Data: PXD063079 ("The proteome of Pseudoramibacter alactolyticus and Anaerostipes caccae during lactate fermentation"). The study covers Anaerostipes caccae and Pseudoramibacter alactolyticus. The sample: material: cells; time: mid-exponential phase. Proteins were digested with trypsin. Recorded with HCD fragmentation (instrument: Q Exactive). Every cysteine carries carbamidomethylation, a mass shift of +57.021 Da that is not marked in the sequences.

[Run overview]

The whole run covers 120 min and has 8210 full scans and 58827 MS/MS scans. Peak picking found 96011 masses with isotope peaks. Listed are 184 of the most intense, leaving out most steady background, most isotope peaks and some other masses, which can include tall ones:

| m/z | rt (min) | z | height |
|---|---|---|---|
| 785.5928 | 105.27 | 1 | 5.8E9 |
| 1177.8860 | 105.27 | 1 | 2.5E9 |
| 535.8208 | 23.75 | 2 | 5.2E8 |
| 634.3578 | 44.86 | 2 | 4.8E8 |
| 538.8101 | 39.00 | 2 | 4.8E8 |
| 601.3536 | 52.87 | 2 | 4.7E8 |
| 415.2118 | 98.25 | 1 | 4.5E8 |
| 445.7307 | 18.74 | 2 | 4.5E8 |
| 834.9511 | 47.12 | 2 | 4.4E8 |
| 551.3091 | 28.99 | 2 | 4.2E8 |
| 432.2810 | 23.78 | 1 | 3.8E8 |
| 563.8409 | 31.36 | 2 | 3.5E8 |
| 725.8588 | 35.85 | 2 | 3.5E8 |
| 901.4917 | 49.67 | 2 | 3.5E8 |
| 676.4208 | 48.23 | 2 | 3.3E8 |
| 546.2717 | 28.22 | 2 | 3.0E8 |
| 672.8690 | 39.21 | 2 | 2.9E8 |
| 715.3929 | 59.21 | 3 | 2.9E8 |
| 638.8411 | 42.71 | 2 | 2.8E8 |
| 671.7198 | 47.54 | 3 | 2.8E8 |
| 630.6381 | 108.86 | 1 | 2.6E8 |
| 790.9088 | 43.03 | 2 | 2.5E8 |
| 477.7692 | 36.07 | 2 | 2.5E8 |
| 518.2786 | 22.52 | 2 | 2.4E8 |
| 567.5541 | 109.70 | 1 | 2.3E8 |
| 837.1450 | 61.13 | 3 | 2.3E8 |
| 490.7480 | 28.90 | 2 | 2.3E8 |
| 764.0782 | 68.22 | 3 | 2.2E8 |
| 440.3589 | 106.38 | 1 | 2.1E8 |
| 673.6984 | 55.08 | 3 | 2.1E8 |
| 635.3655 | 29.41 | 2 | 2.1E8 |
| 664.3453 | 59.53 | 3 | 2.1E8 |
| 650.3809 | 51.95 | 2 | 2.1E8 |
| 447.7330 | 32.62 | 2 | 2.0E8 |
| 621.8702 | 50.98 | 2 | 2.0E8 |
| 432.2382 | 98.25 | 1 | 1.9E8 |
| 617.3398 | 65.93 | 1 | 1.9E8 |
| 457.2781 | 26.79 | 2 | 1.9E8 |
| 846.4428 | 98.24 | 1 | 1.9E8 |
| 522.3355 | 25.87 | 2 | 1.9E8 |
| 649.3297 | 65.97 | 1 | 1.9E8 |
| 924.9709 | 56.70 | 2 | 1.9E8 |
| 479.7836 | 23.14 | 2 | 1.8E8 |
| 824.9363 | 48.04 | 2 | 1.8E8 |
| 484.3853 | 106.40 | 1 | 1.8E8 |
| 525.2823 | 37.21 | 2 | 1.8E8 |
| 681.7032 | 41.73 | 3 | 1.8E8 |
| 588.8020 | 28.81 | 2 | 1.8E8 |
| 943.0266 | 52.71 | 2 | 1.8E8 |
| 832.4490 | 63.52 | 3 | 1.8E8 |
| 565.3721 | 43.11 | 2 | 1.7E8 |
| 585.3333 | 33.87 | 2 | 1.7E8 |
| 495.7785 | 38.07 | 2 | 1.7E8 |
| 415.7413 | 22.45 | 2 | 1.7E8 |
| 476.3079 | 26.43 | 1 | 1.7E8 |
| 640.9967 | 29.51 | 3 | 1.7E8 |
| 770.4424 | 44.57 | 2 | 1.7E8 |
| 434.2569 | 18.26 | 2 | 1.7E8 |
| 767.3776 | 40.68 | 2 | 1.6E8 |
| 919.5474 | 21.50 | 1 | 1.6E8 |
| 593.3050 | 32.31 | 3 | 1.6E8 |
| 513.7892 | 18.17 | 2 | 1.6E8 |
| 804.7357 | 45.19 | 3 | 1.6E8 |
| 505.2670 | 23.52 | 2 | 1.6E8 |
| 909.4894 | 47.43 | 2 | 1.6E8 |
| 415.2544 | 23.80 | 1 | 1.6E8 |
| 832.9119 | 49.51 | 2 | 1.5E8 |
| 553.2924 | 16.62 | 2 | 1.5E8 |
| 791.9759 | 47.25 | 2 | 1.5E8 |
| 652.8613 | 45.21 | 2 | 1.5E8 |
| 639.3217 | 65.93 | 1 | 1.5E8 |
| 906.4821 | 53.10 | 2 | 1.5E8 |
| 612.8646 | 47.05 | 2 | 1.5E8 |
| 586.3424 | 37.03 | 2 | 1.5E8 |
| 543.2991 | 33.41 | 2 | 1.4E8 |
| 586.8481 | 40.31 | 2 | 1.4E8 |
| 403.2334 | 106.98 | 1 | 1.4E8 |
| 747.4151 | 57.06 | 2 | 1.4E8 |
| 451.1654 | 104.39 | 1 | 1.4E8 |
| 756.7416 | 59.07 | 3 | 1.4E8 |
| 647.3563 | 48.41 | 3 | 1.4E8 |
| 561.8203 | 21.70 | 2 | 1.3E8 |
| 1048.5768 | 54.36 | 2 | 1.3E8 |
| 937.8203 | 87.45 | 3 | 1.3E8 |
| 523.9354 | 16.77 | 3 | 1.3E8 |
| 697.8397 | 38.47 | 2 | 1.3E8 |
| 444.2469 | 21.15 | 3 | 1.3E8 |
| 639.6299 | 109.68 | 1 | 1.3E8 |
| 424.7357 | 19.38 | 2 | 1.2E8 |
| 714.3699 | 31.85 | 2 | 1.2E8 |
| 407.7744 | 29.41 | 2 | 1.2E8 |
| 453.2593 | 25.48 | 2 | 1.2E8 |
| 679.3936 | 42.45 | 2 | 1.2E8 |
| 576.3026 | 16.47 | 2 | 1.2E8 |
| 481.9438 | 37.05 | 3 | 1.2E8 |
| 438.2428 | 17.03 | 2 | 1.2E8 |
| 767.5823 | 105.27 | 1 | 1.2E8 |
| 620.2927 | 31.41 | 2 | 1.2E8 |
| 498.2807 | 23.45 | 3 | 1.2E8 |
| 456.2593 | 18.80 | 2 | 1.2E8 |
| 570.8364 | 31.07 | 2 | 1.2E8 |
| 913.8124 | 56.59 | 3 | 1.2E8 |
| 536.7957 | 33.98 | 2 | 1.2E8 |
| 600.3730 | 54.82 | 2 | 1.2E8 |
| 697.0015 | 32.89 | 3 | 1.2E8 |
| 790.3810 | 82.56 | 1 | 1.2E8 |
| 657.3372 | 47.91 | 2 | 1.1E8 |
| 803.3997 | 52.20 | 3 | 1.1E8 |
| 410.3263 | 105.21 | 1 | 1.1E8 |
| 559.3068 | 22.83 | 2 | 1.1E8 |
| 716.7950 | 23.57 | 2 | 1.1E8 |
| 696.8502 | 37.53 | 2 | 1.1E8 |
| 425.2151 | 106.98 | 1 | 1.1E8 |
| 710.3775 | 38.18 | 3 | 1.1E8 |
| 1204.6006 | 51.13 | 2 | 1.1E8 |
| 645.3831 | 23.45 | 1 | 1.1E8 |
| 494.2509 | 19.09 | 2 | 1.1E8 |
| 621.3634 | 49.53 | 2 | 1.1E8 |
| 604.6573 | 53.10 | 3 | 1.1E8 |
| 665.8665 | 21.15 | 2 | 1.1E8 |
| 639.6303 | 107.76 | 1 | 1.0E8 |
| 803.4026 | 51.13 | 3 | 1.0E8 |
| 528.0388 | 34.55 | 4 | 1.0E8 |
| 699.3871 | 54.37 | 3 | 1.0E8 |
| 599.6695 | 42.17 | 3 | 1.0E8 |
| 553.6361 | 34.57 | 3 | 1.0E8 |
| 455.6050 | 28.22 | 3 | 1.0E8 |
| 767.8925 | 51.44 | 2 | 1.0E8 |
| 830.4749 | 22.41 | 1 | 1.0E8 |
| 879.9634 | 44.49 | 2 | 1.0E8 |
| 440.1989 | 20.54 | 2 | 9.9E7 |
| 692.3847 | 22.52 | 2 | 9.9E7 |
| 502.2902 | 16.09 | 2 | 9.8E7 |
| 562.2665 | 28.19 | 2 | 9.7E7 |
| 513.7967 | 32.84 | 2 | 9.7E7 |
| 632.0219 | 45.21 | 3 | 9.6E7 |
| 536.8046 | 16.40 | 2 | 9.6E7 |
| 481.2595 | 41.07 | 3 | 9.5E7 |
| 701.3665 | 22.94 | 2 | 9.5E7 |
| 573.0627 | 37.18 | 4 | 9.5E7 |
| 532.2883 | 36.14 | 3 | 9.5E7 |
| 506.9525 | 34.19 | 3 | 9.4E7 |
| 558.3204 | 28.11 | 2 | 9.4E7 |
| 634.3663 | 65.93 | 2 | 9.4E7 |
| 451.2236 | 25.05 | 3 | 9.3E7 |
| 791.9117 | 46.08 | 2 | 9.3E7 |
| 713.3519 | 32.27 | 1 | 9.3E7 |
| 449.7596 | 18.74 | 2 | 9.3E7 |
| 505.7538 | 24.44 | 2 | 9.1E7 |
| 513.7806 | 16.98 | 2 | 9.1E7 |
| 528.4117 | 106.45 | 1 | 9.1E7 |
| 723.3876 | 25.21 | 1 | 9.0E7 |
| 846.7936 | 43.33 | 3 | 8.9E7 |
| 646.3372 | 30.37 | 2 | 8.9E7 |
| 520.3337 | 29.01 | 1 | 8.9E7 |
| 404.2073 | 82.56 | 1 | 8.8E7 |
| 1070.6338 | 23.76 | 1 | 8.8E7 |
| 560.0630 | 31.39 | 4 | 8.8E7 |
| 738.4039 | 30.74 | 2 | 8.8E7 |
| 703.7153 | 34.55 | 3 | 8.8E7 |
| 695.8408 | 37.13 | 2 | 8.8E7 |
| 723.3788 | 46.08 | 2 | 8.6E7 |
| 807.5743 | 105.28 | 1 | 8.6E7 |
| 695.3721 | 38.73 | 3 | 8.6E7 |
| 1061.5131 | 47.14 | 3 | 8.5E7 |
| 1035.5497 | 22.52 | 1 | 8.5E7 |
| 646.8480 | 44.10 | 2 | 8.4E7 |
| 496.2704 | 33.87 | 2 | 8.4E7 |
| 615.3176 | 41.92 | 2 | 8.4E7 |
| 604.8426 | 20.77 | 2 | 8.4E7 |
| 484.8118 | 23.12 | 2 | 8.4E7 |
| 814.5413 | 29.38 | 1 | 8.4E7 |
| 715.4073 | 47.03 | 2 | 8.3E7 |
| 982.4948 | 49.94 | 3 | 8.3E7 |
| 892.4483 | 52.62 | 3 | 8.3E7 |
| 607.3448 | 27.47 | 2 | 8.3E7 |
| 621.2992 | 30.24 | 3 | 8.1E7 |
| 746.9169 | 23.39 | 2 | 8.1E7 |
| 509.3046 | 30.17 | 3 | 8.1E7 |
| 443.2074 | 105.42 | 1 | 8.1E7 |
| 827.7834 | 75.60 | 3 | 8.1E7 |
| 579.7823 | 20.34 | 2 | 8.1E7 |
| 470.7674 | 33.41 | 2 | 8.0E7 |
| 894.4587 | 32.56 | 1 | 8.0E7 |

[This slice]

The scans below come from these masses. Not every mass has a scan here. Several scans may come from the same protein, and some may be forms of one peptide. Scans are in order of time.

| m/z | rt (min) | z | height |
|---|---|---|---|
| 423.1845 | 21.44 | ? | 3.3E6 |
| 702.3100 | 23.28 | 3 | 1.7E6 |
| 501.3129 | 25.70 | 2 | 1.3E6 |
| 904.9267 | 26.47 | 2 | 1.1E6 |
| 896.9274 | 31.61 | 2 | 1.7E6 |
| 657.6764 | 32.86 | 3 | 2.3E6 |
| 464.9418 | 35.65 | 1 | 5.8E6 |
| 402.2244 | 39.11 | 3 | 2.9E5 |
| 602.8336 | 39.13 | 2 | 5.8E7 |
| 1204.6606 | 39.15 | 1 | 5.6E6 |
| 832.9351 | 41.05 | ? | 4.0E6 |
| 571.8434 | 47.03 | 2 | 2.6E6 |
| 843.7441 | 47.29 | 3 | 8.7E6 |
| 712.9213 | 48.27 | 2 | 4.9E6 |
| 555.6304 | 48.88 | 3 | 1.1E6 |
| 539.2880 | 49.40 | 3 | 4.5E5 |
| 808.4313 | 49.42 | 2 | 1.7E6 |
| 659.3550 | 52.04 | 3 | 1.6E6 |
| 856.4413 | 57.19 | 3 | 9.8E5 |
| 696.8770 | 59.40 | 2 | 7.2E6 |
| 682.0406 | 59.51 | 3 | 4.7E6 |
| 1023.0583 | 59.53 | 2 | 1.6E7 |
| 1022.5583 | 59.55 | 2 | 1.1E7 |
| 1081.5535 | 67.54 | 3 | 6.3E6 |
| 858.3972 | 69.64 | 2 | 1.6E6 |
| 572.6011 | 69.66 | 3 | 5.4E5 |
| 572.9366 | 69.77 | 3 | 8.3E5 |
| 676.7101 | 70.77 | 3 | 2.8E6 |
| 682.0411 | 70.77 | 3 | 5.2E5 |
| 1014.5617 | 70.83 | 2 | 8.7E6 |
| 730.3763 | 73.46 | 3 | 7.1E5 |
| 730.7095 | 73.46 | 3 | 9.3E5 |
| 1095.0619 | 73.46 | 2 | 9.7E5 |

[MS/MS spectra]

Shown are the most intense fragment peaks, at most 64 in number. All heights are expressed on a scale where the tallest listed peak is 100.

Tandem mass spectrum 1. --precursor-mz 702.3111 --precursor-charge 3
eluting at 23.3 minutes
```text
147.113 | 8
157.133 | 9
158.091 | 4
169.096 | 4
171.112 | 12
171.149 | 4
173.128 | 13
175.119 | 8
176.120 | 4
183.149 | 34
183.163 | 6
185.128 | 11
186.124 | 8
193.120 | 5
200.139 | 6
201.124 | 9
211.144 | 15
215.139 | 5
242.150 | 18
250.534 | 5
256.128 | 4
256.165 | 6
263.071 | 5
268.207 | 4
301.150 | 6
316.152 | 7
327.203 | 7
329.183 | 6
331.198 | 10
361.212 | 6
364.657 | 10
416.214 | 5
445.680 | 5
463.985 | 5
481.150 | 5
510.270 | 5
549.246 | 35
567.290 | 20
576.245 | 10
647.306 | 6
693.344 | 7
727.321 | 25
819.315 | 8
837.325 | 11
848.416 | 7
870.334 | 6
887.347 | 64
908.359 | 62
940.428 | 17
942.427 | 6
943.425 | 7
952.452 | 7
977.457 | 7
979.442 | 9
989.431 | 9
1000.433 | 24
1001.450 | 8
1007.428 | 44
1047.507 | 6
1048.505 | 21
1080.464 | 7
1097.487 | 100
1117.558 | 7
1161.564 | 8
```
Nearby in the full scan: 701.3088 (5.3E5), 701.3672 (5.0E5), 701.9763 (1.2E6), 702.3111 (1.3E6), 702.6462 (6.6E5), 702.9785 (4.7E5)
Labelled peaks:
1097.487 → y9
887.347 → y7
908.359 → b8
1007.428 → b9
549.246 → y9²⁺
183.149 → int PI-CO
727.321 → y6
1000.433 → y8
567.290 → y5
211.144 → int PI
171.112 → int AV
837.325 → b7
576.245 → b5
186.124 → b2
819.315 → b7-H2O
175.119 → y1
1080.464 → y9-NH3
870.334 → y7-NH3
445.680 → b8-H2O²⁺
510.270 → y4
169.096 → b2-NH3
158.091 → y1-NH3
Putative peptide: KGTCECTAVPICCGTAYR with an M+1 precursor [99%]
Source protein: Elongation factor G (fusA, B0MHE9, Anaerostipes caccae)

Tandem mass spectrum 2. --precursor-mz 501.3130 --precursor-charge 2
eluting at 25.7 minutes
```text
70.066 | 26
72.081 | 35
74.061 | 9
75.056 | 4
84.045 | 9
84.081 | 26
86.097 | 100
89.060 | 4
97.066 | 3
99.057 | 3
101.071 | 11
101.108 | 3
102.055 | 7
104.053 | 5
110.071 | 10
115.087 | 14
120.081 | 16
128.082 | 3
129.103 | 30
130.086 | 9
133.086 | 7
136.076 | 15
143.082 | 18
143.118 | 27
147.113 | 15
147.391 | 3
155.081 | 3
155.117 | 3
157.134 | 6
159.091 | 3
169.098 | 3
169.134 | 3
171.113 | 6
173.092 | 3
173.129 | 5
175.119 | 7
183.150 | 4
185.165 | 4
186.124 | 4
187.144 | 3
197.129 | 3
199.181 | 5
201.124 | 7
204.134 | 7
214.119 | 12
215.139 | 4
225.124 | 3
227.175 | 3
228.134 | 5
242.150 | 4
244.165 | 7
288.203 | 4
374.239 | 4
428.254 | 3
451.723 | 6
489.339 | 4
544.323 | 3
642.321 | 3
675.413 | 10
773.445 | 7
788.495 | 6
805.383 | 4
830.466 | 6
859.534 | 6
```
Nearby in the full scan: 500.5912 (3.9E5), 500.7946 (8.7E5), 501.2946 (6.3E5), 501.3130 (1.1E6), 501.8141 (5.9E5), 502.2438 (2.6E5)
Labelled peaks:
86.097 → imm L/I
129.103 → y1-H2O
84.081 → imm K-NH3
143.082 → b2
147.113 → y1
115.087 → a2
214.119 → b3
675.413 → y5
130.086 → y1-NH3
74.061 → imm T
788.495 → y6
859.534 → y7
489.339 → y4
186.124 → a3
428.254 → b8²⁺
101.108 → imm K
159.091 → imm W
Putative peptide: AAALWTLKK [99%]
Source protein: Valine--tRNA ligase (valS, B0M9F8, Anaerostipes caccae)
Probably mixed in: GIGASAGIGIGK, 2+, precursor 500.79. Ions: b2 171.113, y2 204.134, b3 228.134, y4 374.239, y9 773.445, y10 830.466

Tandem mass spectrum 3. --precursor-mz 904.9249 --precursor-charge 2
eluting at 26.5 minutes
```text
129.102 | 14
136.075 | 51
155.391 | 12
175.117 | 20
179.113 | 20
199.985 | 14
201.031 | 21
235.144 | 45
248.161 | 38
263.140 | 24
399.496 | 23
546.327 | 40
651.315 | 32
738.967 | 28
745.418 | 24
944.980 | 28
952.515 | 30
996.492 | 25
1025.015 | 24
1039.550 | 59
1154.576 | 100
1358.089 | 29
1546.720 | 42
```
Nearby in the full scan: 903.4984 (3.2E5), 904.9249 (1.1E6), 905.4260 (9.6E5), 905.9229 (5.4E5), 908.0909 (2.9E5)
Labelled peaks:
1154.576 → y11
1039.550 → y10
136.075 → imm Y
235.144 → a2
1546.720 → y15
546.327 → y5
248.161 → y2
651.315 → y12²⁺
952.515 → y9
263.140 → b2
129.102 → y1-H2O
Putative peptide: VYSGTM(+15.99)N(+0.98)SGSYVLNATK [90%]
Source protein: Elongation factor G (fusA, B0MHE9, Anaerostipes caccae)

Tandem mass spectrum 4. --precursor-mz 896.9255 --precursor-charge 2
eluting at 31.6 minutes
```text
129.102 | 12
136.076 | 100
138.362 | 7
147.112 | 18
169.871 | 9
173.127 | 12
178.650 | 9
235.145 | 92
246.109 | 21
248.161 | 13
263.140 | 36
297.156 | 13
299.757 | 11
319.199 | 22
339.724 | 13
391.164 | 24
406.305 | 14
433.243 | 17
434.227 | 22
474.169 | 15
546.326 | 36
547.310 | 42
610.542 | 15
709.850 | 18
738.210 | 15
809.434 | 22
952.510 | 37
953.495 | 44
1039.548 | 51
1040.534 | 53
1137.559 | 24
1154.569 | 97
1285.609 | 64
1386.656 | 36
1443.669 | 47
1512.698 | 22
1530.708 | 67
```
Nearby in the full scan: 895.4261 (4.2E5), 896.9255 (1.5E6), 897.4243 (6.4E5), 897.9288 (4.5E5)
Compared with scan 3, the neutral mass is about 16.00 Da lighter. Shared peaks include that scan's b2, y2 and y11. Shifted by that mass: scan 3's y15 to 1530.708.
Labelled peaks:
136.076 → imm Y
1154.569 → y11
235.145 → a2
1530.708 → y15
1285.609 → y12
1040.534 → y10
1443.669 → y14
953.495 → y9
547.310 → y5
1386.656 → y13
263.140 → b2
1137.559 → y11-NH3
809.434 → y7
434.227 → y4
319.199 → y3
1512.698 → y15-H2O
246.109 → int SGT
147.112 → y1
248.161 → y2
129.102 → y1-H2O
Putative peptide: VYSGTMNSGSYVLN(+0.98)ATK [90%]
Source protein: Elongation factor G (fusA, B0MHE9, Anaerostipes caccae)

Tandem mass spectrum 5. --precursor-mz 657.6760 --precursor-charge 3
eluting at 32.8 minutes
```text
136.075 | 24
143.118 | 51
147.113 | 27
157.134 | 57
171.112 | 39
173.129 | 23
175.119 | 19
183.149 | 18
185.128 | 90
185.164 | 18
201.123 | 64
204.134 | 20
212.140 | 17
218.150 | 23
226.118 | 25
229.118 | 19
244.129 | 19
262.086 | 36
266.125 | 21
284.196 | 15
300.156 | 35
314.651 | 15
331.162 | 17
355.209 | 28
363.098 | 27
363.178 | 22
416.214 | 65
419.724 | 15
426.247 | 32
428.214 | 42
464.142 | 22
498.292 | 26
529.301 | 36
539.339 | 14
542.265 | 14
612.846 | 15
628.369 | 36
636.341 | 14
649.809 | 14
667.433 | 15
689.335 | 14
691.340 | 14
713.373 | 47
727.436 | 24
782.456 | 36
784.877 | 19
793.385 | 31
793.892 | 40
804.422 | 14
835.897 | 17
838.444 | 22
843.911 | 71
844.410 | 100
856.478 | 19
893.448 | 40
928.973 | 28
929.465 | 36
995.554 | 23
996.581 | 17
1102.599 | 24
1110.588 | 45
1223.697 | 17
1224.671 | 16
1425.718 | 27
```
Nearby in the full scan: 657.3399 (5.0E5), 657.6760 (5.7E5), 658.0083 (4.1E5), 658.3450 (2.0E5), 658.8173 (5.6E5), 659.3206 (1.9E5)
Labelled peaks:
844.410 → y15²⁺ M+1
185.128 → b2
843.911 → y15²⁺
201.123 → y2-NH3
157.134 → a2
143.118 → int AV-CO
713.373 → y13²⁺
1110.588 → y10
893.448 → y16²⁺
793.892 → y14²⁺ M+1
171.112 → int AV
782.456 → y7
262.086 → int TC
426.247 → y4
793.385 → y14²⁺
928.973 → y17²⁺
355.209 → y3
363.098 → int CSD
1425.718 → y13
147.113 → y1
498.292 → y9²⁺
218.150 → y2
995.554 → y9
784.877 → y14-NH3²⁺
229.118 → int DL
244.129 → int DK
1223.697 → y11
667.433 → y6
284.196 → b3
539.339 → y5
Putative peptide: IAVTCSDLDNVDKIAHAK with an M+1 precursor [99%]
Source protein: Mannitol-specific phosphotransferase enzyme IIA component (ANACAC_01655, B0MDL2, Anaerostipes caccae)

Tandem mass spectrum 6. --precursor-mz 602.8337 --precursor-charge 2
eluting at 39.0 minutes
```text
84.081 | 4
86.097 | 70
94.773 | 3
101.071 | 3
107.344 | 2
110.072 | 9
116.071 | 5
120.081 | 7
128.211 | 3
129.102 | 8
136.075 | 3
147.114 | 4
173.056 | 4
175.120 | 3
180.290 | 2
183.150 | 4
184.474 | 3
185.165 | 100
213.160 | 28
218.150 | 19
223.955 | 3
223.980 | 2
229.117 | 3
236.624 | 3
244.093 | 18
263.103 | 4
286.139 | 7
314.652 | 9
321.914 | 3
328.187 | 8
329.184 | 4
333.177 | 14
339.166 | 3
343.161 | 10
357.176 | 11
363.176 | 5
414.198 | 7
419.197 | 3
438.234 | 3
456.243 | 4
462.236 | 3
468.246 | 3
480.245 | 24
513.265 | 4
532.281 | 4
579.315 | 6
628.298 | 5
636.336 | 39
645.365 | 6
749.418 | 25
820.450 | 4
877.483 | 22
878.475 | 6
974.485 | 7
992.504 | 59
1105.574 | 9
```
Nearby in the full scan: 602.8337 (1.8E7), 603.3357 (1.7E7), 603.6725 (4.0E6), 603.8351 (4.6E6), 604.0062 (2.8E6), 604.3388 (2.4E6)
Labelled peaks:
185.165 → a2
86.097 → imm L/I
992.504 → y10
636.336 → y6
213.160 → b2
749.418 → y7
480.245 → y4
877.483 → y9
218.150 → y2
244.093 → int DGA
333.177 → y3
357.176 → int LDGA
129.102 → y1-H2O
328.187 → b3
120.081 → imm F
974.485 → y10-H2O
286.139 → int LDG
579.315 → y5
173.056 → int DG
820.450 → y8
456.243 → b5
147.114 → y1
84.081 → imm K-NH3
263.103 → int FD
229.117 → int LD
462.236 → y4-H2O
438.234 → b5-H2O
Putative peptide: VLDGAIGVFDAK [99%]
Source protein: Elongation factor G (fusA, B0MHE9, Anaerostipes caccae)

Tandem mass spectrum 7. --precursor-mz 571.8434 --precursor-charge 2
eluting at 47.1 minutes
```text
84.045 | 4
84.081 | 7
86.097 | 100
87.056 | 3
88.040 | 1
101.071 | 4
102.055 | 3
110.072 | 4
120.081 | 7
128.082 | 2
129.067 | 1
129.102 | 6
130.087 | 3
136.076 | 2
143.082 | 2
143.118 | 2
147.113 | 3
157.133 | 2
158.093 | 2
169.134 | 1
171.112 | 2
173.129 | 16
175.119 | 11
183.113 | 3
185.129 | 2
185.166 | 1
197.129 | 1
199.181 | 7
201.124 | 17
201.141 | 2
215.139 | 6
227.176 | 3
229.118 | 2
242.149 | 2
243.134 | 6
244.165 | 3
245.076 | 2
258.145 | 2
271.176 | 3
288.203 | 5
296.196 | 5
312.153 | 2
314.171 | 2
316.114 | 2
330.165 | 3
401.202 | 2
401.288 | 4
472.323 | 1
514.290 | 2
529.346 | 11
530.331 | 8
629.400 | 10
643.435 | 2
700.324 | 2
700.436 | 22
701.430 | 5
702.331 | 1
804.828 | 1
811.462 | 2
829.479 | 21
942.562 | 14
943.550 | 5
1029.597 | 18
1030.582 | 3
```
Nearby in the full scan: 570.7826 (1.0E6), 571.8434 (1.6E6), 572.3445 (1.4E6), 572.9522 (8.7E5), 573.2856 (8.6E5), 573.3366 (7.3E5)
Labelled peaks:
86.097 → imm L/I
700.436 → y6
829.479 → y7
1029.597 → y9
201.124 → b2
173.129 → a2
942.562 → y8
175.119 → y1
629.400 → y5
530.331 → y4
199.181 → int IL-CO
215.139 → int LE-CO
243.134 → int LE
288.203 → y2
296.196 → b3-H2O
84.045 → imm E-H2O
401.288 → y3
330.165 → int SLE
102.055 → imm E
183.113 → b2-H2O
227.176 → int IL
271.176 → y2-NH3
314.171 → int LEA
811.462 → y7-H2O
143.118 → int AV-CO
171.112 → int AV
312.153 → int SLE-H2O
401.202 → int SLEA
158.093 → y1-NH3
514.290 → b5
229.118 → int VE
Putative peptide: ISLEAVEILR [99%]
Source protein: Farnesyl diphosphate synthase (ANACAC_01711, B0MDR8, Anaerostipes caccae)

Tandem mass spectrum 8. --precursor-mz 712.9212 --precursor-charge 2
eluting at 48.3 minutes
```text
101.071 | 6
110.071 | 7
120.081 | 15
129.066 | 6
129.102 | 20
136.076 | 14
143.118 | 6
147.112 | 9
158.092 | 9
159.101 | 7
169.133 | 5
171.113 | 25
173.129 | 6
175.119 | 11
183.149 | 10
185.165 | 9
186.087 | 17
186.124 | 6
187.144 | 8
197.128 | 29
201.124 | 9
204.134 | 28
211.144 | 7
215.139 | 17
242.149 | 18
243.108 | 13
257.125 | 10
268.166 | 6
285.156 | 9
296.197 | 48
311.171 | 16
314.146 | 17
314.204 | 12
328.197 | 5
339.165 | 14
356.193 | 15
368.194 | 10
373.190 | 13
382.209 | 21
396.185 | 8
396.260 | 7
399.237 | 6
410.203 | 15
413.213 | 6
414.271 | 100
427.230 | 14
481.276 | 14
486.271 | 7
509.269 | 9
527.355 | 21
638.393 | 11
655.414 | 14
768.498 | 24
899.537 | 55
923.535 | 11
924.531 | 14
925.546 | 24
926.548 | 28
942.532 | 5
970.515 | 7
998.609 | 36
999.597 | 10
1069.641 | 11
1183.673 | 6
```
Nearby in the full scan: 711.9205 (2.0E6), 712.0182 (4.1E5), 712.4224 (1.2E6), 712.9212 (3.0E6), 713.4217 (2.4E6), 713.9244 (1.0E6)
Labelled peaks:
414.271 → y4
899.537 → y8
998.609 → y9
204.134 → y2
171.113 → b2
768.498 → y7
527.355 → y5
129.102 → y1-H2O
242.149 → b3
314.146 → int GANA
186.087 → int AN
410.203 → b5-NH3
356.193 → b4
427.230 → b5
655.414 → y6
339.165 → b4-NH3
373.190 → int MIQ
243.108 → int GAN
1069.641 → y10
638.393 → y6-NH3
183.149 → int LP-CO
257.125 → int ANA
285.156 → int NAV
147.112 → y1
509.269 → b6-NH3
158.092 → int AN-CO
486.271 → int MIQL
396.260 → y4-H2O
211.144 → int LP
186.124 → y2-H2O
101.071 → imm Q
268.166 → int PIG
399.237 → a5
129.066 → int GA
143.118 → a2
328.197 → a4
Putative peptide: LGANAVMIQLPIGK [99%]
Source protein: Elongation factor G (fusA, B0MHE9, Anaerostipes caccae)

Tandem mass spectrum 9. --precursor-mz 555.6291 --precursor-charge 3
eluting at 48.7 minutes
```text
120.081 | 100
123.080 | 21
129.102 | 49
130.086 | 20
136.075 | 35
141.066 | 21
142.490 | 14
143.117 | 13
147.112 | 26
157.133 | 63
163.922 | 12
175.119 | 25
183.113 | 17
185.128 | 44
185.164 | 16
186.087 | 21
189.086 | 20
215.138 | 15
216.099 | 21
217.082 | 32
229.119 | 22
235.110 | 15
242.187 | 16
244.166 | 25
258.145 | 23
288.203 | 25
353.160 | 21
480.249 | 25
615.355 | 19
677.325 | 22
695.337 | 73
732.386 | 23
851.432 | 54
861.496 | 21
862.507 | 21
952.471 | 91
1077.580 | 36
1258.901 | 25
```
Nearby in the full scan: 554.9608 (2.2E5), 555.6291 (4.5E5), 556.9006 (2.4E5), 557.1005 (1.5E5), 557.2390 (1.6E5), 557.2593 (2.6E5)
Labelled peaks:
120.081 → imm F
952.471 → y9
695.337 → y6
157.133 → a2
851.432 → y8
129.102 → y1-H2O
185.128 → b2
147.112 → y1
480.249 → y4
258.145 → y2-H2O
677.325 → y6-H2O
186.087 → int AN
216.099 → int SQ
130.086 → y1-NH3
Putative peptide: ALIANMVTGVSQGFEK [90%]
Source protein: Large ribosomal subunit protein uL6 (rplF, E6MHL1, Pseudoramibacter alactolyticus)

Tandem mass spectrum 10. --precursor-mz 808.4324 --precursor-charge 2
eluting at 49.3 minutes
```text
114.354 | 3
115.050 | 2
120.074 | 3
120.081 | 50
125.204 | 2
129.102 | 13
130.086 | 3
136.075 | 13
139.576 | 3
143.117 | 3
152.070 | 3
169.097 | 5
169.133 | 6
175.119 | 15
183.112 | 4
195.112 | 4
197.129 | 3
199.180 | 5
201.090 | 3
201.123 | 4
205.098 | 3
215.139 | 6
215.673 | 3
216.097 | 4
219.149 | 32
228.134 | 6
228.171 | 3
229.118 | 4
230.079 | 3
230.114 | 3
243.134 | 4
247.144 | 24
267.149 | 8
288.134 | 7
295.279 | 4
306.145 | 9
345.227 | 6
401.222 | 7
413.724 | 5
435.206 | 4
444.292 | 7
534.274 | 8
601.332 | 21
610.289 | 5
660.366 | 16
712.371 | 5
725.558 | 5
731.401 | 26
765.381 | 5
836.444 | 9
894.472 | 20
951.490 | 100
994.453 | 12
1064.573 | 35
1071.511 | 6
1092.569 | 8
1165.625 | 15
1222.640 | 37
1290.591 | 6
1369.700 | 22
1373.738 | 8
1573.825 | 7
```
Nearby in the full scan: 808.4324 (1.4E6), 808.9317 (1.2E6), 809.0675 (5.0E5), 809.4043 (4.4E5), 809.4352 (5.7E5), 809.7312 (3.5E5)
Labelled peaks:
951.490 → y9
120.081 → imm F
1222.640 → y12
1064.573 → y10
219.149 → a2
731.401 → y7
247.144 → b2
1369.700 → y13
894.472 → y8
660.366 → y6
1165.625 → y11
175.119 → y1
136.075 → imm Y
306.145 → int FGT
534.274 → b5-H2O
444.292 → y4
288.134 → int FGT-H2O
345.227 → y3
215.139 → int TL
229.118 → int EV
201.123 → int EV-CO
197.129 → int TL-H2O
205.098 → int FG
Putative peptide: VFFGTLGYASEVAVR [99%]
Source protein: Valine--tRNA ligase (valS, B0M9F8, Anaerostipes caccae)

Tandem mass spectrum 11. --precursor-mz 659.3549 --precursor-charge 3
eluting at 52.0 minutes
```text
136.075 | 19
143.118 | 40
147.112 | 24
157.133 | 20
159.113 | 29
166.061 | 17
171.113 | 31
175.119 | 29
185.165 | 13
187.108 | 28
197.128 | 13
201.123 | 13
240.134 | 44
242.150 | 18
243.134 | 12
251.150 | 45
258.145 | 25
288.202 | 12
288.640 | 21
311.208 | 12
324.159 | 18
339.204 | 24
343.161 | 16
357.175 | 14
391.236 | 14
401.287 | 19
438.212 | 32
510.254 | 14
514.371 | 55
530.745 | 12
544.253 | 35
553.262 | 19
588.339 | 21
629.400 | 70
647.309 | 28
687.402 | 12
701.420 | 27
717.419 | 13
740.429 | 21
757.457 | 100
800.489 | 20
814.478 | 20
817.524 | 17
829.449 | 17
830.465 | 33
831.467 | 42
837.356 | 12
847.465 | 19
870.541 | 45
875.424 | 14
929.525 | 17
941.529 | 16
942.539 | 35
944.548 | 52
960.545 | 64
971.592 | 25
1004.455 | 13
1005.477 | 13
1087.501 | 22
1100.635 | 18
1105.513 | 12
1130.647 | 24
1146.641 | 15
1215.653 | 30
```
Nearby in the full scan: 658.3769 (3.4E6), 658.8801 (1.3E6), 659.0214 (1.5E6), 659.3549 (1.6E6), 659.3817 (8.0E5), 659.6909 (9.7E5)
Labelled peaks:
757.457 → y6
629.400 → y5
514.371 → y4
251.150 → b2
870.541 → y7
544.253 → b10-H2O²⁺
438.212 → b8²⁺
1215.653 → y10
175.119 → y1
647.309 → b6
971.592 → y8
1087.501 → b10-H2O
740.429 → y6-NH3
288.640 → b5²⁺
401.287 → y3
553.262 → b10²⁺
1100.635 → y9
242.150 → int LQ
324.159 → b6²⁺
357.175 → int LQD
875.424 → b8
1004.455 → b9
1105.513 → b10
288.202 → y2
Putative peptide: LHMGHALDETLQDILIR with an M+1 precursor [99%]
Source protein: Valine--tRNA ligase (valS, B0M9F8, Anaerostipes caccae)

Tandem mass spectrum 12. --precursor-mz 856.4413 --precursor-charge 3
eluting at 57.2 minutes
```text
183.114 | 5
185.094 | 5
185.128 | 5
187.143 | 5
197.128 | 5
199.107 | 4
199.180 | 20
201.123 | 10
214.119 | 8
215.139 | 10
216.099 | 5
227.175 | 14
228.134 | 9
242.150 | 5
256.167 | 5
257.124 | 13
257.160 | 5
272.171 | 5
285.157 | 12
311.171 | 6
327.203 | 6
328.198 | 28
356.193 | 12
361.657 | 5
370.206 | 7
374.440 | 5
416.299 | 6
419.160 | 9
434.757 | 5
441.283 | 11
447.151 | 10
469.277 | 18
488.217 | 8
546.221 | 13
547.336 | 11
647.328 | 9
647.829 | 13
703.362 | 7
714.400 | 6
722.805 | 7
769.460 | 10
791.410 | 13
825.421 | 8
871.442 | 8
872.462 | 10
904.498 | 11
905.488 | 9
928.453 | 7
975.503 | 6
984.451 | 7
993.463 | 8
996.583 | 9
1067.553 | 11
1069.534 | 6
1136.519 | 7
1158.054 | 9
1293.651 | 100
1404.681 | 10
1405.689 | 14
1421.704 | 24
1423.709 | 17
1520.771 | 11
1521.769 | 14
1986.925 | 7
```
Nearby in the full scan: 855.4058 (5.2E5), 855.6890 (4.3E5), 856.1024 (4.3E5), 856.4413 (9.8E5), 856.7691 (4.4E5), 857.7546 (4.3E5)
Labelled peaks:
1293.651 → y10
328.198 → a5
1421.704 → y11
469.277 → b6
1521.769 → y12 M+1
1405.689 → y11-NH3 M+1
791.410 → y6
257.124 → b4
647.829 → y10²⁺ M+1
285.157 → int AGGV
356.193 → b5
547.336 → y4
1067.553 → y8
1520.771 → y12
904.498 → y7
441.283 → a6
1404.681 → y11-NH3
647.328 → y10²⁺
214.119 → int GGV
984.451 → y16-NH3²⁺
928.453 → y15²⁺
327.203 → int GGVL
416.299 → y3
Putative peptide: AAGGVLIEN(+0.98)GYVQPEYLEDMLKR with an M+1 precursor [70%]; AAGGVLIENGYVQPEYLEDMLKR with an M+2 precursor [20%]
The extra dalton could be deamidation or an isotope peak.
Source protein: Mannitol-specific phosphotransferase enzyme IIA component (ANACAC_01655, B0MDL2, Anaerostipes caccae)

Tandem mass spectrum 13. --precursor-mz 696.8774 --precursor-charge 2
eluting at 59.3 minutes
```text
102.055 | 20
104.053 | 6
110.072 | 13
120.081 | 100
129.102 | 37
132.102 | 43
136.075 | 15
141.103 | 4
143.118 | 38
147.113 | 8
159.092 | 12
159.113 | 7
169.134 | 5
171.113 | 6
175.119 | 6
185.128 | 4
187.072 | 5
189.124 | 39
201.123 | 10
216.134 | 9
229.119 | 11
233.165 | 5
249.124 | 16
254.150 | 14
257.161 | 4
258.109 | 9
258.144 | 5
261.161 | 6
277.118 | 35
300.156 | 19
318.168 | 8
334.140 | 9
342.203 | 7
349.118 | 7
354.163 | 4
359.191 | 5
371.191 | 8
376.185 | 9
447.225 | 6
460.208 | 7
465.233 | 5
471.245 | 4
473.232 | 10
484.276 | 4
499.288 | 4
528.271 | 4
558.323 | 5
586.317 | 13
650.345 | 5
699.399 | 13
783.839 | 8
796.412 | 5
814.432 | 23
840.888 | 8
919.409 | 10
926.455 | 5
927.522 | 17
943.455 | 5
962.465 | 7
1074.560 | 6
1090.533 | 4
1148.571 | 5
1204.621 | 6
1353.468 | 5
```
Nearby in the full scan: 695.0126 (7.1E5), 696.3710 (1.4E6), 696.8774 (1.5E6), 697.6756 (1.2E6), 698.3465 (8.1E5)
Labelled peaks:
120.081 → imm F
132.102 → y1
189.124 → y2
277.118 → int FE
814.432 → b7
102.055 → imm E
300.156 → y3-H2O
927.522 → b8
249.124 → int FE-CO
699.399 → b6
586.317 → b5
229.119 → int LD
473.232 → b4
201.123 → int LD-CO
334.140 → int FEG
258.109 → int QE
216.134 → b2
376.185 → int DIF
318.168 → y3
371.191 → int QEI
342.203 → int ILD
171.113 → y2-H2O
261.161 → int IF
447.225 → y4-H2O
233.165 → int IF-CO
187.072 → int EG
558.323 → a5
796.412 → b7-H2O
465.233 → y4
257.161 → int KQ
484.276 → int QEIL
471.245 → int EILD
499.288 → int KQEI
Putative peptide: SKQEILDIFEGI with an M+1 precursor [99%]
Source protein: Mannitol-specific phosphotransferase enzyme IIA component (ANACAC_01655, B0MDL2, Anaerostipes caccae)

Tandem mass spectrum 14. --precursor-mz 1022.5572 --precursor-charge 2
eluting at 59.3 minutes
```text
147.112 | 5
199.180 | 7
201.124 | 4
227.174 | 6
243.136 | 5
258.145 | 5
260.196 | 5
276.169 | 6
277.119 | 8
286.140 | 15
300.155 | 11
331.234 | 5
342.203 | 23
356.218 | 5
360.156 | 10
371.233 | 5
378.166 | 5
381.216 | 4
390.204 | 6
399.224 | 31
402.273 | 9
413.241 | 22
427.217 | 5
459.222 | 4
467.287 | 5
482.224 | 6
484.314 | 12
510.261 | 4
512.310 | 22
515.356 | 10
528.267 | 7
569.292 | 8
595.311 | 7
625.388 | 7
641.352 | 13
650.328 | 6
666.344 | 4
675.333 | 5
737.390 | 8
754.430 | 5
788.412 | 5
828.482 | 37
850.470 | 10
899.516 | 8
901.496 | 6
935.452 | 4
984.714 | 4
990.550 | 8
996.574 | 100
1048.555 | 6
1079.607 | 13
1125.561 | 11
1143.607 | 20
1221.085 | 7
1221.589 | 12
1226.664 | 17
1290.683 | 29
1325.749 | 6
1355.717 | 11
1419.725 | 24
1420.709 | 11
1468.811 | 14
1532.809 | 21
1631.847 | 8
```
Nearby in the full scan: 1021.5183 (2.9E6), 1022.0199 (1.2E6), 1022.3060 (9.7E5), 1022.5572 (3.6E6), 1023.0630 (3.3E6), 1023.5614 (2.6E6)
Labelled peaks:
996.574 → y10
828.482 → y8
399.224 → int LDAV
1290.683 → y12
1419.725 → y13
342.203 → b3
512.310 → b5
413.241 → b4
1532.809 → y14
1143.607 → y11
286.140 → int DAV
1468.811 → y14-CH4SO
1079.607 → y11-CH4SO
484.314 → a5
1355.717 → y13-CH4SO
300.155 → int LDA
515.356 → y5
402.273 → y4
277.119 → int EF
990.550 → precursor-CH4SO²⁺
899.516 → y9
1631.847 → y15
569.292 → int PTDIAA
595.311 → int PAPTDI
199.180 → a2
625.388 → b6
227.174 → b2
482.224 → int PAPTD
1048.555 → b9
390.204 → int LEF
901.496 → b8
331.234 → y3
754.430 → b7
260.196 → y2
427.217 → int PTDI
243.136 → int LE
147.112 → y1
Putative peptide: LLDAVLEFM(+15.99)PAPTDIAAIK [99%]
Source protein: Elongation factor G (fusA, B0MHE9, Anaerostipes caccae)

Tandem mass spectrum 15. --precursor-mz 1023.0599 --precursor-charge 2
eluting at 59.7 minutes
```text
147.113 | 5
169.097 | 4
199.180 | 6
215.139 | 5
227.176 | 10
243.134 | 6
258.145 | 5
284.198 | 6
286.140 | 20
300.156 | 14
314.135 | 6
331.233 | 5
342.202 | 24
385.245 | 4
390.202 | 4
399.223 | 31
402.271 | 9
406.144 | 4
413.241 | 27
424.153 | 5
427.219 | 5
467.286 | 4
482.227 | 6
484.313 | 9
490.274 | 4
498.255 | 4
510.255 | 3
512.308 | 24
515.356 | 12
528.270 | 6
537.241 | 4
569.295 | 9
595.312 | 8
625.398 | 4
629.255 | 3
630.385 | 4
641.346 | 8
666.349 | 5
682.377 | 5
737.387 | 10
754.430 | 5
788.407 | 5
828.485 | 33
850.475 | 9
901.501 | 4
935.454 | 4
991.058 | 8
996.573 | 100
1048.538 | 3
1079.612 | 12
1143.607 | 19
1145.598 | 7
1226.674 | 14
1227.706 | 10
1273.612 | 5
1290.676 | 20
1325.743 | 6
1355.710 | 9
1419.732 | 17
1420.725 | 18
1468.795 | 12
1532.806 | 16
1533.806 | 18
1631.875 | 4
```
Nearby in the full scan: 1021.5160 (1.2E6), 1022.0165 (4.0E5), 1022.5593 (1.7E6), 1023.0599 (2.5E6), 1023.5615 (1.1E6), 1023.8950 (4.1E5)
Labelled peaks:
996.573 → y10
828.485 → y8
399.223 → int LDAV
413.241 → b4
512.308 → b5
342.202 → b3
286.140 → int DAV
1290.676 → y12
1143.607 → y11
1533.806 → y14 M+1
1420.725 → y13 M+1
1419.732 → y13
1532.806 → y14
1226.674 → y12-CH4SO
300.156 → int LDA
515.356 → y5
1079.612 → y11-CH4SO
227.176 → b2
484.313 → a5
402.271 → y4
569.295 → int PTDIAA
595.312 → int PAPTDI
1145.598 → b10
482.227 → int PAPTD
243.134 → int LE
199.180 → a2
314.135 → int PTD
284.198 → int AVL
427.219 → int PTDI
331.233 → y3
424.153 → int EFM(+15.99)
147.113 → y1
754.430 → b7
215.139 → int LE-CO
498.255 → int PTDIA
625.398 → b6
406.144 → int EFM(+15.99)-H2O
901.501 → b8
390.202 → int LEF
385.245 → y4-NH3
630.385 → y6
537.241 → int LEFM(+15.99)
1631.875 → y15
169.097 → int PA
490.274 → y10-NH3²⁺
1048.538 → b9
Putative peptide: LLDAVLEFM(+15.99)PAPTDIAAIK with an M+1 precursor [99%]
Source protein: Elongation factor G (fusA, B0MHE9, Anaerostipes caccae)

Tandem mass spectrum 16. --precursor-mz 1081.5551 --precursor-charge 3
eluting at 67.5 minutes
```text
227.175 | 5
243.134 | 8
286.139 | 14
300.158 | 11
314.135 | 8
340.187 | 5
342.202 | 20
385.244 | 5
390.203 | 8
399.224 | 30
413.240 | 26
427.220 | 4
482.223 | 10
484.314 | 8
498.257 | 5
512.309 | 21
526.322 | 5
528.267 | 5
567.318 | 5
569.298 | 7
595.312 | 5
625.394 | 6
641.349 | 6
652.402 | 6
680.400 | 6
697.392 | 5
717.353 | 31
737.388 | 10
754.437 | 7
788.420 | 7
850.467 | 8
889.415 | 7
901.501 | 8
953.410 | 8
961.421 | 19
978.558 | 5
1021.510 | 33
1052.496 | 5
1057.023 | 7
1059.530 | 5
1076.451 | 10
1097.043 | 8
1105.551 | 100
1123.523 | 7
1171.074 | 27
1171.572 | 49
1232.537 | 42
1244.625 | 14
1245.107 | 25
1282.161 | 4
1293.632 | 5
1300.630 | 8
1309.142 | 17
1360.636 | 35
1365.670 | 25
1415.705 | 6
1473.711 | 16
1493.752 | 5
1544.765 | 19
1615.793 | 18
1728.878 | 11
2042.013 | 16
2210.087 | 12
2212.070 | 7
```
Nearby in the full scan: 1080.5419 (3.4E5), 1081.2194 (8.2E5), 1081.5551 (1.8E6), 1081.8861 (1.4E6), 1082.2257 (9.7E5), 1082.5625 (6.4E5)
Labelled peaks:
1105.551 → y21²⁺
1171.572 → y22²⁺ M+1
1232.537 → y11
1360.636 → y12
1021.510 → y19²⁺
717.353 → y6
399.224 → int LDAV
1171.074 → y22²⁺
413.240 → b4
1365.670 → y25²⁺
512.309 → b5
342.202 → b3
961.421 → y8
1544.765 → y14
1615.793 → y15
1309.142 → y24²⁺
2042.013 → y19
1473.711 → y13
286.139 → int DAV
2210.087 → y21
300.158 → int LDA
1728.878 → y16
1076.451 → y9
482.223 → int PAPTD
1300.630 → y24-NH3²⁺
390.203 → int LEF
1097.043 → y21-NH3²⁺
484.314 → a5
901.501 → b8
243.134 → int LE
314.135 → int PTD
569.298 → int PTDIAA
754.437 → b7
1057.023 → y20²⁺
625.394 → b6
385.244 → a4
227.175 → b2
498.257 → int PTDIA
595.312 → int PAPTDI
427.220 → int PTDI
Putative peptide: LLDAVLEFMPAPTDIAAIKGVDEDGNEIER with an M+1 precursor [99%]
Source protein: Elongation factor G (fusA, B0MHE9, Anaerostipes caccae)

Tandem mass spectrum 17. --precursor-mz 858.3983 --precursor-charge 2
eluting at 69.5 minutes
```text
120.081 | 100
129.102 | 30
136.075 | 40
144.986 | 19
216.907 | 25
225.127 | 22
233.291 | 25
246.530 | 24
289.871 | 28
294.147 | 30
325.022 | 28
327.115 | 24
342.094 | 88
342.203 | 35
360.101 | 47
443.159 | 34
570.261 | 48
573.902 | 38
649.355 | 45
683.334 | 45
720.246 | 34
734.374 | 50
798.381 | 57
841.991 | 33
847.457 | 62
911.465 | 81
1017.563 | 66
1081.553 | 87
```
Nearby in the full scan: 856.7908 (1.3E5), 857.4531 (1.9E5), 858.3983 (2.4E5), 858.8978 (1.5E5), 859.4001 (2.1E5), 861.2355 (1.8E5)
Labelled peaks:
120.081 → imm F
342.094 → b3-H2O
1081.553 → y9
911.465 → y7
1017.563 → y9-CH4SO
847.457 → y7-CH4SO
798.381 → y6
734.374 → y6-CH4SO
570.261 → y4
360.101 → b3
683.334 → y5
342.203 → int IID
129.102 → y1-H2O
294.147 → y2
Putative peptide: EDDFQGIIDLFEM(+15.99)K [99%]
Source protein: Elongation factor G (fusA, B0MHE9, Anaerostipes caccae)

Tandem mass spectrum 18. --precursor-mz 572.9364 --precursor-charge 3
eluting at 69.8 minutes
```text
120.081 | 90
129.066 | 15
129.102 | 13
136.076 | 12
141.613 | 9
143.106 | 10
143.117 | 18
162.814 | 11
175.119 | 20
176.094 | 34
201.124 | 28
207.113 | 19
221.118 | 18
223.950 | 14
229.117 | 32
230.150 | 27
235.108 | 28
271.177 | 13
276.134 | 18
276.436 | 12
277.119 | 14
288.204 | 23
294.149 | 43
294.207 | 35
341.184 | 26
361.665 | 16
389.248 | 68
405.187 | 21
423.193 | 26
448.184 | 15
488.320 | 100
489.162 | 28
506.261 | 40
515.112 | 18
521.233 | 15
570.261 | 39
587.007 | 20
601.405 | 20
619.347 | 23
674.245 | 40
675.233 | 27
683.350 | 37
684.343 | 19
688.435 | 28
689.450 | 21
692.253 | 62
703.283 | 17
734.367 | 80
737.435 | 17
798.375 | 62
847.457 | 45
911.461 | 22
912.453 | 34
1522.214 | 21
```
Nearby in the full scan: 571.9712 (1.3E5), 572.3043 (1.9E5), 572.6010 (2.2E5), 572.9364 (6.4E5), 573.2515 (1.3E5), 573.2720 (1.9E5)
Labelled peaks:
120.081 → imm F
798.375 → y6
692.253 → b6
847.457 → y7-CH4SO
294.149 → y2
506.261 → y4-CH4SO
674.245 → b6-H2O
570.261 → y4
683.350 → y5
489.162 → b4-H2O
675.233 → b6-NH3
230.150 → y2-CH4SO
423.193 → y3
619.347 → y5-CH4SO
911.461 → y7
405.187 → y3-H2O
448.184 → int DFQG
277.119 → y2-NH3
129.102 → y1-H2O
Putative peptide: EDDFQGIIDLFEM(+15.99)K with an M+1 precursor [99%]
Source protein: Elongation factor G (fusA, B0MHE9, Anaerostipes caccae)

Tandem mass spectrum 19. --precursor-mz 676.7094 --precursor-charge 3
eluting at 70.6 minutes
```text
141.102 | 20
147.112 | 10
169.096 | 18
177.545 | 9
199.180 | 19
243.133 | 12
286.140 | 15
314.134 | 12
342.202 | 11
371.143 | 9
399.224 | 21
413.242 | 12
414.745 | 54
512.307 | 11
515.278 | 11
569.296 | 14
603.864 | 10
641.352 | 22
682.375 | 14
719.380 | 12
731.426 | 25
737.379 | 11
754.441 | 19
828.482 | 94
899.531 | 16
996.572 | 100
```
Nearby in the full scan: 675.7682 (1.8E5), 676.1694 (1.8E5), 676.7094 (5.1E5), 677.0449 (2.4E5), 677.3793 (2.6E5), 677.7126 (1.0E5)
Relative to scan 14, this peptide measures about 15.99 Da lighter. Shared peaks include that scan's b3, b4, b5, b7, y1, y8, y9 and y10.
Labelled peaks:
996.572 → y10
828.482 → y8
414.745 → y8²⁺
731.426 → y7
399.224 → int LDAV
141.102 → int PA-CO
199.180 → a2
754.441 → b7
169.096 → int PA
899.531 → y9
286.140 → int DAV
569.296 → int PTDIAA
314.134 → int PTD
413.242 → b4
243.133 → int LE
342.202 → b3
512.307 → b5
147.112 → y1
Putative peptide: LLDAVLEFMPAPTDIAAIK [99%]
Source protein: Elongation factor G (fusA, B0MHE9, Anaerostipes caccae)

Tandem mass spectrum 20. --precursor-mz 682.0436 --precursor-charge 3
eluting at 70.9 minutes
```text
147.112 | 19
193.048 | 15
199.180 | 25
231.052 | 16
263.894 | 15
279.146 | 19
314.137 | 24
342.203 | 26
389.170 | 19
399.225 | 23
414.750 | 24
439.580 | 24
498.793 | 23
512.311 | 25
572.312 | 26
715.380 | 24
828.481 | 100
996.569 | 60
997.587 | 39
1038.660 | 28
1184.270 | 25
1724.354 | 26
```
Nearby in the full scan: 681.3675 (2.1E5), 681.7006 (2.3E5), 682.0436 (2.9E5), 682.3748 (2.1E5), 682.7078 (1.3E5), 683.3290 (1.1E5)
The same neutral mass as scan 14, at another charge, but 12 min later. Shared peaks include scan 14's b3, b5, y1, y8 and y10.
Labelled peaks:
828.481 → y8
996.569 → y10
572.312 → y11²⁺
342.203 → b3
199.180 → a2
512.311 → b5
414.750 → y8²⁺
314.137 → int PTD
498.793 → y10²⁺
399.225 → int LDAV
147.112 → y1
Putative peptide: LLDAVLEFM(+15.99)PAPTDIAAIK [90%]
Source protein: Elongation factor G (fusA, B0MHE9, Anaerostipes caccae)

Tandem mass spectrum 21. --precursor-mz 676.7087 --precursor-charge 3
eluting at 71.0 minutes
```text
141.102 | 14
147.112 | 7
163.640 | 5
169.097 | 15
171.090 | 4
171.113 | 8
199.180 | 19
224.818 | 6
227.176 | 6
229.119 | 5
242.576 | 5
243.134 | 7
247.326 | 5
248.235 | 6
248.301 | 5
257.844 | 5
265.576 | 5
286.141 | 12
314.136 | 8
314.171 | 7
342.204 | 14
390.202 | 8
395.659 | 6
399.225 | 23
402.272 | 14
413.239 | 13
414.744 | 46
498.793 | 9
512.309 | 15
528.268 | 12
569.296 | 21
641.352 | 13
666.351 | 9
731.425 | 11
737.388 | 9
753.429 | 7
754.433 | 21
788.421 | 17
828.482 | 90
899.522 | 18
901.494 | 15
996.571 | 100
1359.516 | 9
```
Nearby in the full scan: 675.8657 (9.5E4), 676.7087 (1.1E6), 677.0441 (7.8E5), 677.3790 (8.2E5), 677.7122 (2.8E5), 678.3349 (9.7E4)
The same precursor as scan 19 and at about the same time. The peaks in common include scan 19's b5, b7, y1, y7, y8, y8²⁺, y9 and y10.
Labelled peaks:
996.571 → y10
828.482 → y8
414.744 → y8²⁺
399.225 → int LDAV
569.296 → int PTDIAA
754.433 → b7
199.180 → a2
899.522 → y9
169.097 → int PA
901.494 → b8
512.309 → b5
342.204 → b3
141.102 → int PA-CO
402.272 → y4
413.239 → b4
286.141 → int DAV
731.425 → y7
498.793 → y10²⁺
390.202 → int LEF
171.113 → int AV
314.136 → int PTD
147.112 → y1
243.134 → int LE
227.176 → b2
229.119 → int LD
Putative peptide: LLDAVLEFMPAPTDIAAIK [99%]
Source protein: Elongation factor G (fusA, B0MHE9, Anaerostipes caccae)

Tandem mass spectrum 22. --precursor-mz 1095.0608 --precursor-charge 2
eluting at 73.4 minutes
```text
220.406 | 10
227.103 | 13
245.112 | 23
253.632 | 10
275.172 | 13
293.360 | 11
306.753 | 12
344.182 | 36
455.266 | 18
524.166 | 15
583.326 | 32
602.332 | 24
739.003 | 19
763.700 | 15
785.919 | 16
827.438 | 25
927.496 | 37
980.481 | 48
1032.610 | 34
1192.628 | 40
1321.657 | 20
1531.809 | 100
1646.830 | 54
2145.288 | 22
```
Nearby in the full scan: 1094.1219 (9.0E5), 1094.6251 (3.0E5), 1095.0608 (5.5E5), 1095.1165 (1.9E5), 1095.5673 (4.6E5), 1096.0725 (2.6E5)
Labelled peaks:
1531.809 → y14
1646.830 → y15
980.481 → y9
1192.628 → y11
602.332 → y6
1321.657 → y12
Putative peptide: SLGN(+0.98)GIDPLEVISQYGADALR [90%]
Source protein: Valine--tRNA ligase (valS, B0M9F8, Anaerostipes caccae)

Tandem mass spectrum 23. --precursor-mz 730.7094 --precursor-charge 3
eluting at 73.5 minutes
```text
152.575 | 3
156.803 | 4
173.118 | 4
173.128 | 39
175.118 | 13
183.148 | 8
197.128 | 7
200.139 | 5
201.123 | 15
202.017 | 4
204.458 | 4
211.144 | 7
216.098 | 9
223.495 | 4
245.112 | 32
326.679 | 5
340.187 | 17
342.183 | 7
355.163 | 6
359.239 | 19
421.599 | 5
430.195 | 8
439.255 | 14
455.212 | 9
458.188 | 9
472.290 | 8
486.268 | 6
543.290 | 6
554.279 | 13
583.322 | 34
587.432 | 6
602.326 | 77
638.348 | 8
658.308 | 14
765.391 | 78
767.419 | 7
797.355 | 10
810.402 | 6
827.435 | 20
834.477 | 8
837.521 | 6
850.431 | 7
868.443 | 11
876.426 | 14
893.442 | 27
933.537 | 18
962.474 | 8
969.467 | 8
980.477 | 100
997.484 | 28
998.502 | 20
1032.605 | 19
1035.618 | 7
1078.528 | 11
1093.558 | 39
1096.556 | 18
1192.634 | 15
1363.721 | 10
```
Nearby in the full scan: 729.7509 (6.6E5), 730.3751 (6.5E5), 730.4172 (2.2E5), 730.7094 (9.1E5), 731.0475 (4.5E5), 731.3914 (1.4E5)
Labelled peaks:
980.477 → y9
765.391 → y7
602.326 → y6
173.128 → a2
1093.558 → y10
997.484 → b10
893.442 → y8
359.239 → y3
1096.556 → b11
340.187 → int PLE
201.123 → b2
1192.634 → y11
876.426 → y8-NH3
658.308 → b7
439.255 → int IDPL
175.118 → y1
868.443 → b9
1078.528 → b11-H2O
455.212 → int DPLE
216.098 → int SQ
430.195 → b5
962.474 → y9-H2O
183.148 → int PL-CO
211.144 → int PL
850.431 → b9-H2O
355.163 → b4-H2O
Putative peptide: SLGN(+0.98)GIDPLEVISQYGADALR with an M+1 precursor [90%]
Source protein: Valine--tRNA ligase (valS, B0M9F8, Anaerostipes caccae)

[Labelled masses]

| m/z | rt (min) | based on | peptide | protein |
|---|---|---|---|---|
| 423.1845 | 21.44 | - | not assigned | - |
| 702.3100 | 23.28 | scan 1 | KGTCECTAVPICCGTAYR with an M+1 precursor | fusA |
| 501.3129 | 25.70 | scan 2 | AAALWTLKK | valS |
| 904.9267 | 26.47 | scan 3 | VYSGTM(+15.99)N(+0.98)SGSYVLNATK | fusA |
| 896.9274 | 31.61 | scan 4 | VYSGTMNSGSYVLN(+0.98)ATK | fusA |
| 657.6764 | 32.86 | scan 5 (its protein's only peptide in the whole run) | IAVTCSDLDNVDKIAHAK with an M+1 precursor | Mannitol-specific phosphotransferase enzyme IIA component (B0MDL2) (rests on one peptide) |
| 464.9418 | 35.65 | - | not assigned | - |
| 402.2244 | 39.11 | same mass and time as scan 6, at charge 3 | VLDGAIGVFDAK | fusA |
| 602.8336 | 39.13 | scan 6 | VLDGAIGVFDAK | fusA |
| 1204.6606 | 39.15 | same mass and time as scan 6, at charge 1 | VLDGAIGVFDAK | fusA |
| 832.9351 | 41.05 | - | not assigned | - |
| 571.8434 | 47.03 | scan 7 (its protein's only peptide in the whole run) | ISLEAVEILR | Farnesyl diphosphate synthase (B0MDR8) (rests on one peptide) |
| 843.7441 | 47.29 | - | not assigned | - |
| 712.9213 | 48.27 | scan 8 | LGANAVMIQLPIGK | fusA |
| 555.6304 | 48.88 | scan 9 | ALIANMVTGVSQGFEK | rplF |
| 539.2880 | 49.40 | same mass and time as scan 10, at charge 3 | VFFGTLGYASEVAVR | valS |
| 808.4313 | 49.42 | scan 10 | VFFGTLGYASEVAVR | valS |
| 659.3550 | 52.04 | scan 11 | LHMGHALDETLQDILIR with an M+1 precursor | valS |
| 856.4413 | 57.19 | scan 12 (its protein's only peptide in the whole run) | AAGGVLIEN(+0.98)GYVQPEYLEDMLKR with an M+1 precursor (uncertain) | Mannitol-specific phosphotransferase enzyme IIA component (B0MDL2) (rests on one peptide) |
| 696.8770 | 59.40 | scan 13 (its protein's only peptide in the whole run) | SKQEILDIFEGI with an M+1 precursor | Mannitol-specific phosphotransferase enzyme IIA component (B0MDL2) (rests on one peptide) |
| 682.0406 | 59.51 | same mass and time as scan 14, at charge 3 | LLDAVLEFM(+15.99)PAPTDIAAIK | fusA |
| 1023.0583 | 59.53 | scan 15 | LLDAVLEFM(+15.99)PAPTDIAAIK with an M+1 precursor | fusA |
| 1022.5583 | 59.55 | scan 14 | LLDAVLEFM(+15.99)PAPTDIAAIK | fusA |
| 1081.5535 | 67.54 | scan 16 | LLDAVLEFMPAPTDIAAIKGVDEDGNEIER with an M+1 precursor | fusA |
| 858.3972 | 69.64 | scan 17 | EDDFQGIIDLFEM(+15.99)K | fusA |
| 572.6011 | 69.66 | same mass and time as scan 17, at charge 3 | EDDFQGIIDLFEM(+15.99)K | fusA |
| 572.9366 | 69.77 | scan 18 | EDDFQGIIDLFEM(+15.99)K with an M+1 precursor | fusA |
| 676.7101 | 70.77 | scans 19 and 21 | LLDAVLEFMPAPTDIAAIK | fusA |
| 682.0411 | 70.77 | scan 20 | LLDAVLEFM(+15.99)PAPTDIAAIK | fusA |
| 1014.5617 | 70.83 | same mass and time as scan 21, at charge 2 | LLDAVLEFMPAPTDIAAIK | fusA |
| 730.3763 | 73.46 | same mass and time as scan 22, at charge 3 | SLGN(+0.98)GIDPLEVISQYGADALR | valS |
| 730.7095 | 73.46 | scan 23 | SLGN(+0.98)GIDPLEVISQYGADALR with an M+1 precursor | valS |
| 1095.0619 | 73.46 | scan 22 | SLGN(+0.98)GIDPLEVISQYGADALR | valS |

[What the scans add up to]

- Scans 1, 3, 4, 6, 8, 14, 15, 16, 17, 18, 19, 20 and 21: 7 peptides of Elongation factor G (fusA, B0MHE9, Anaerostipes caccae). These scans cover residues 95-106, 152-179, 243-260, 267-296 and 325-341 of its 689 residues.
- Scans 2, 10, 11, 22 and 23: 4 peptides of Valine--tRNA ligase (valS, B0M9F8, Anaerostipes caccae). These scans cover residues 52-68, 529-549, 666-674 and 770-784 of its 879 residues.
- Scans 5, 12 and 13: 3 peptides of Mannitol-specific phosphotransferase enzyme IIA component (ANACAC_01655, B0MDL2, Anaerostipes caccae). These scans cover residues 27-49 and 115-144 of its 144 residues.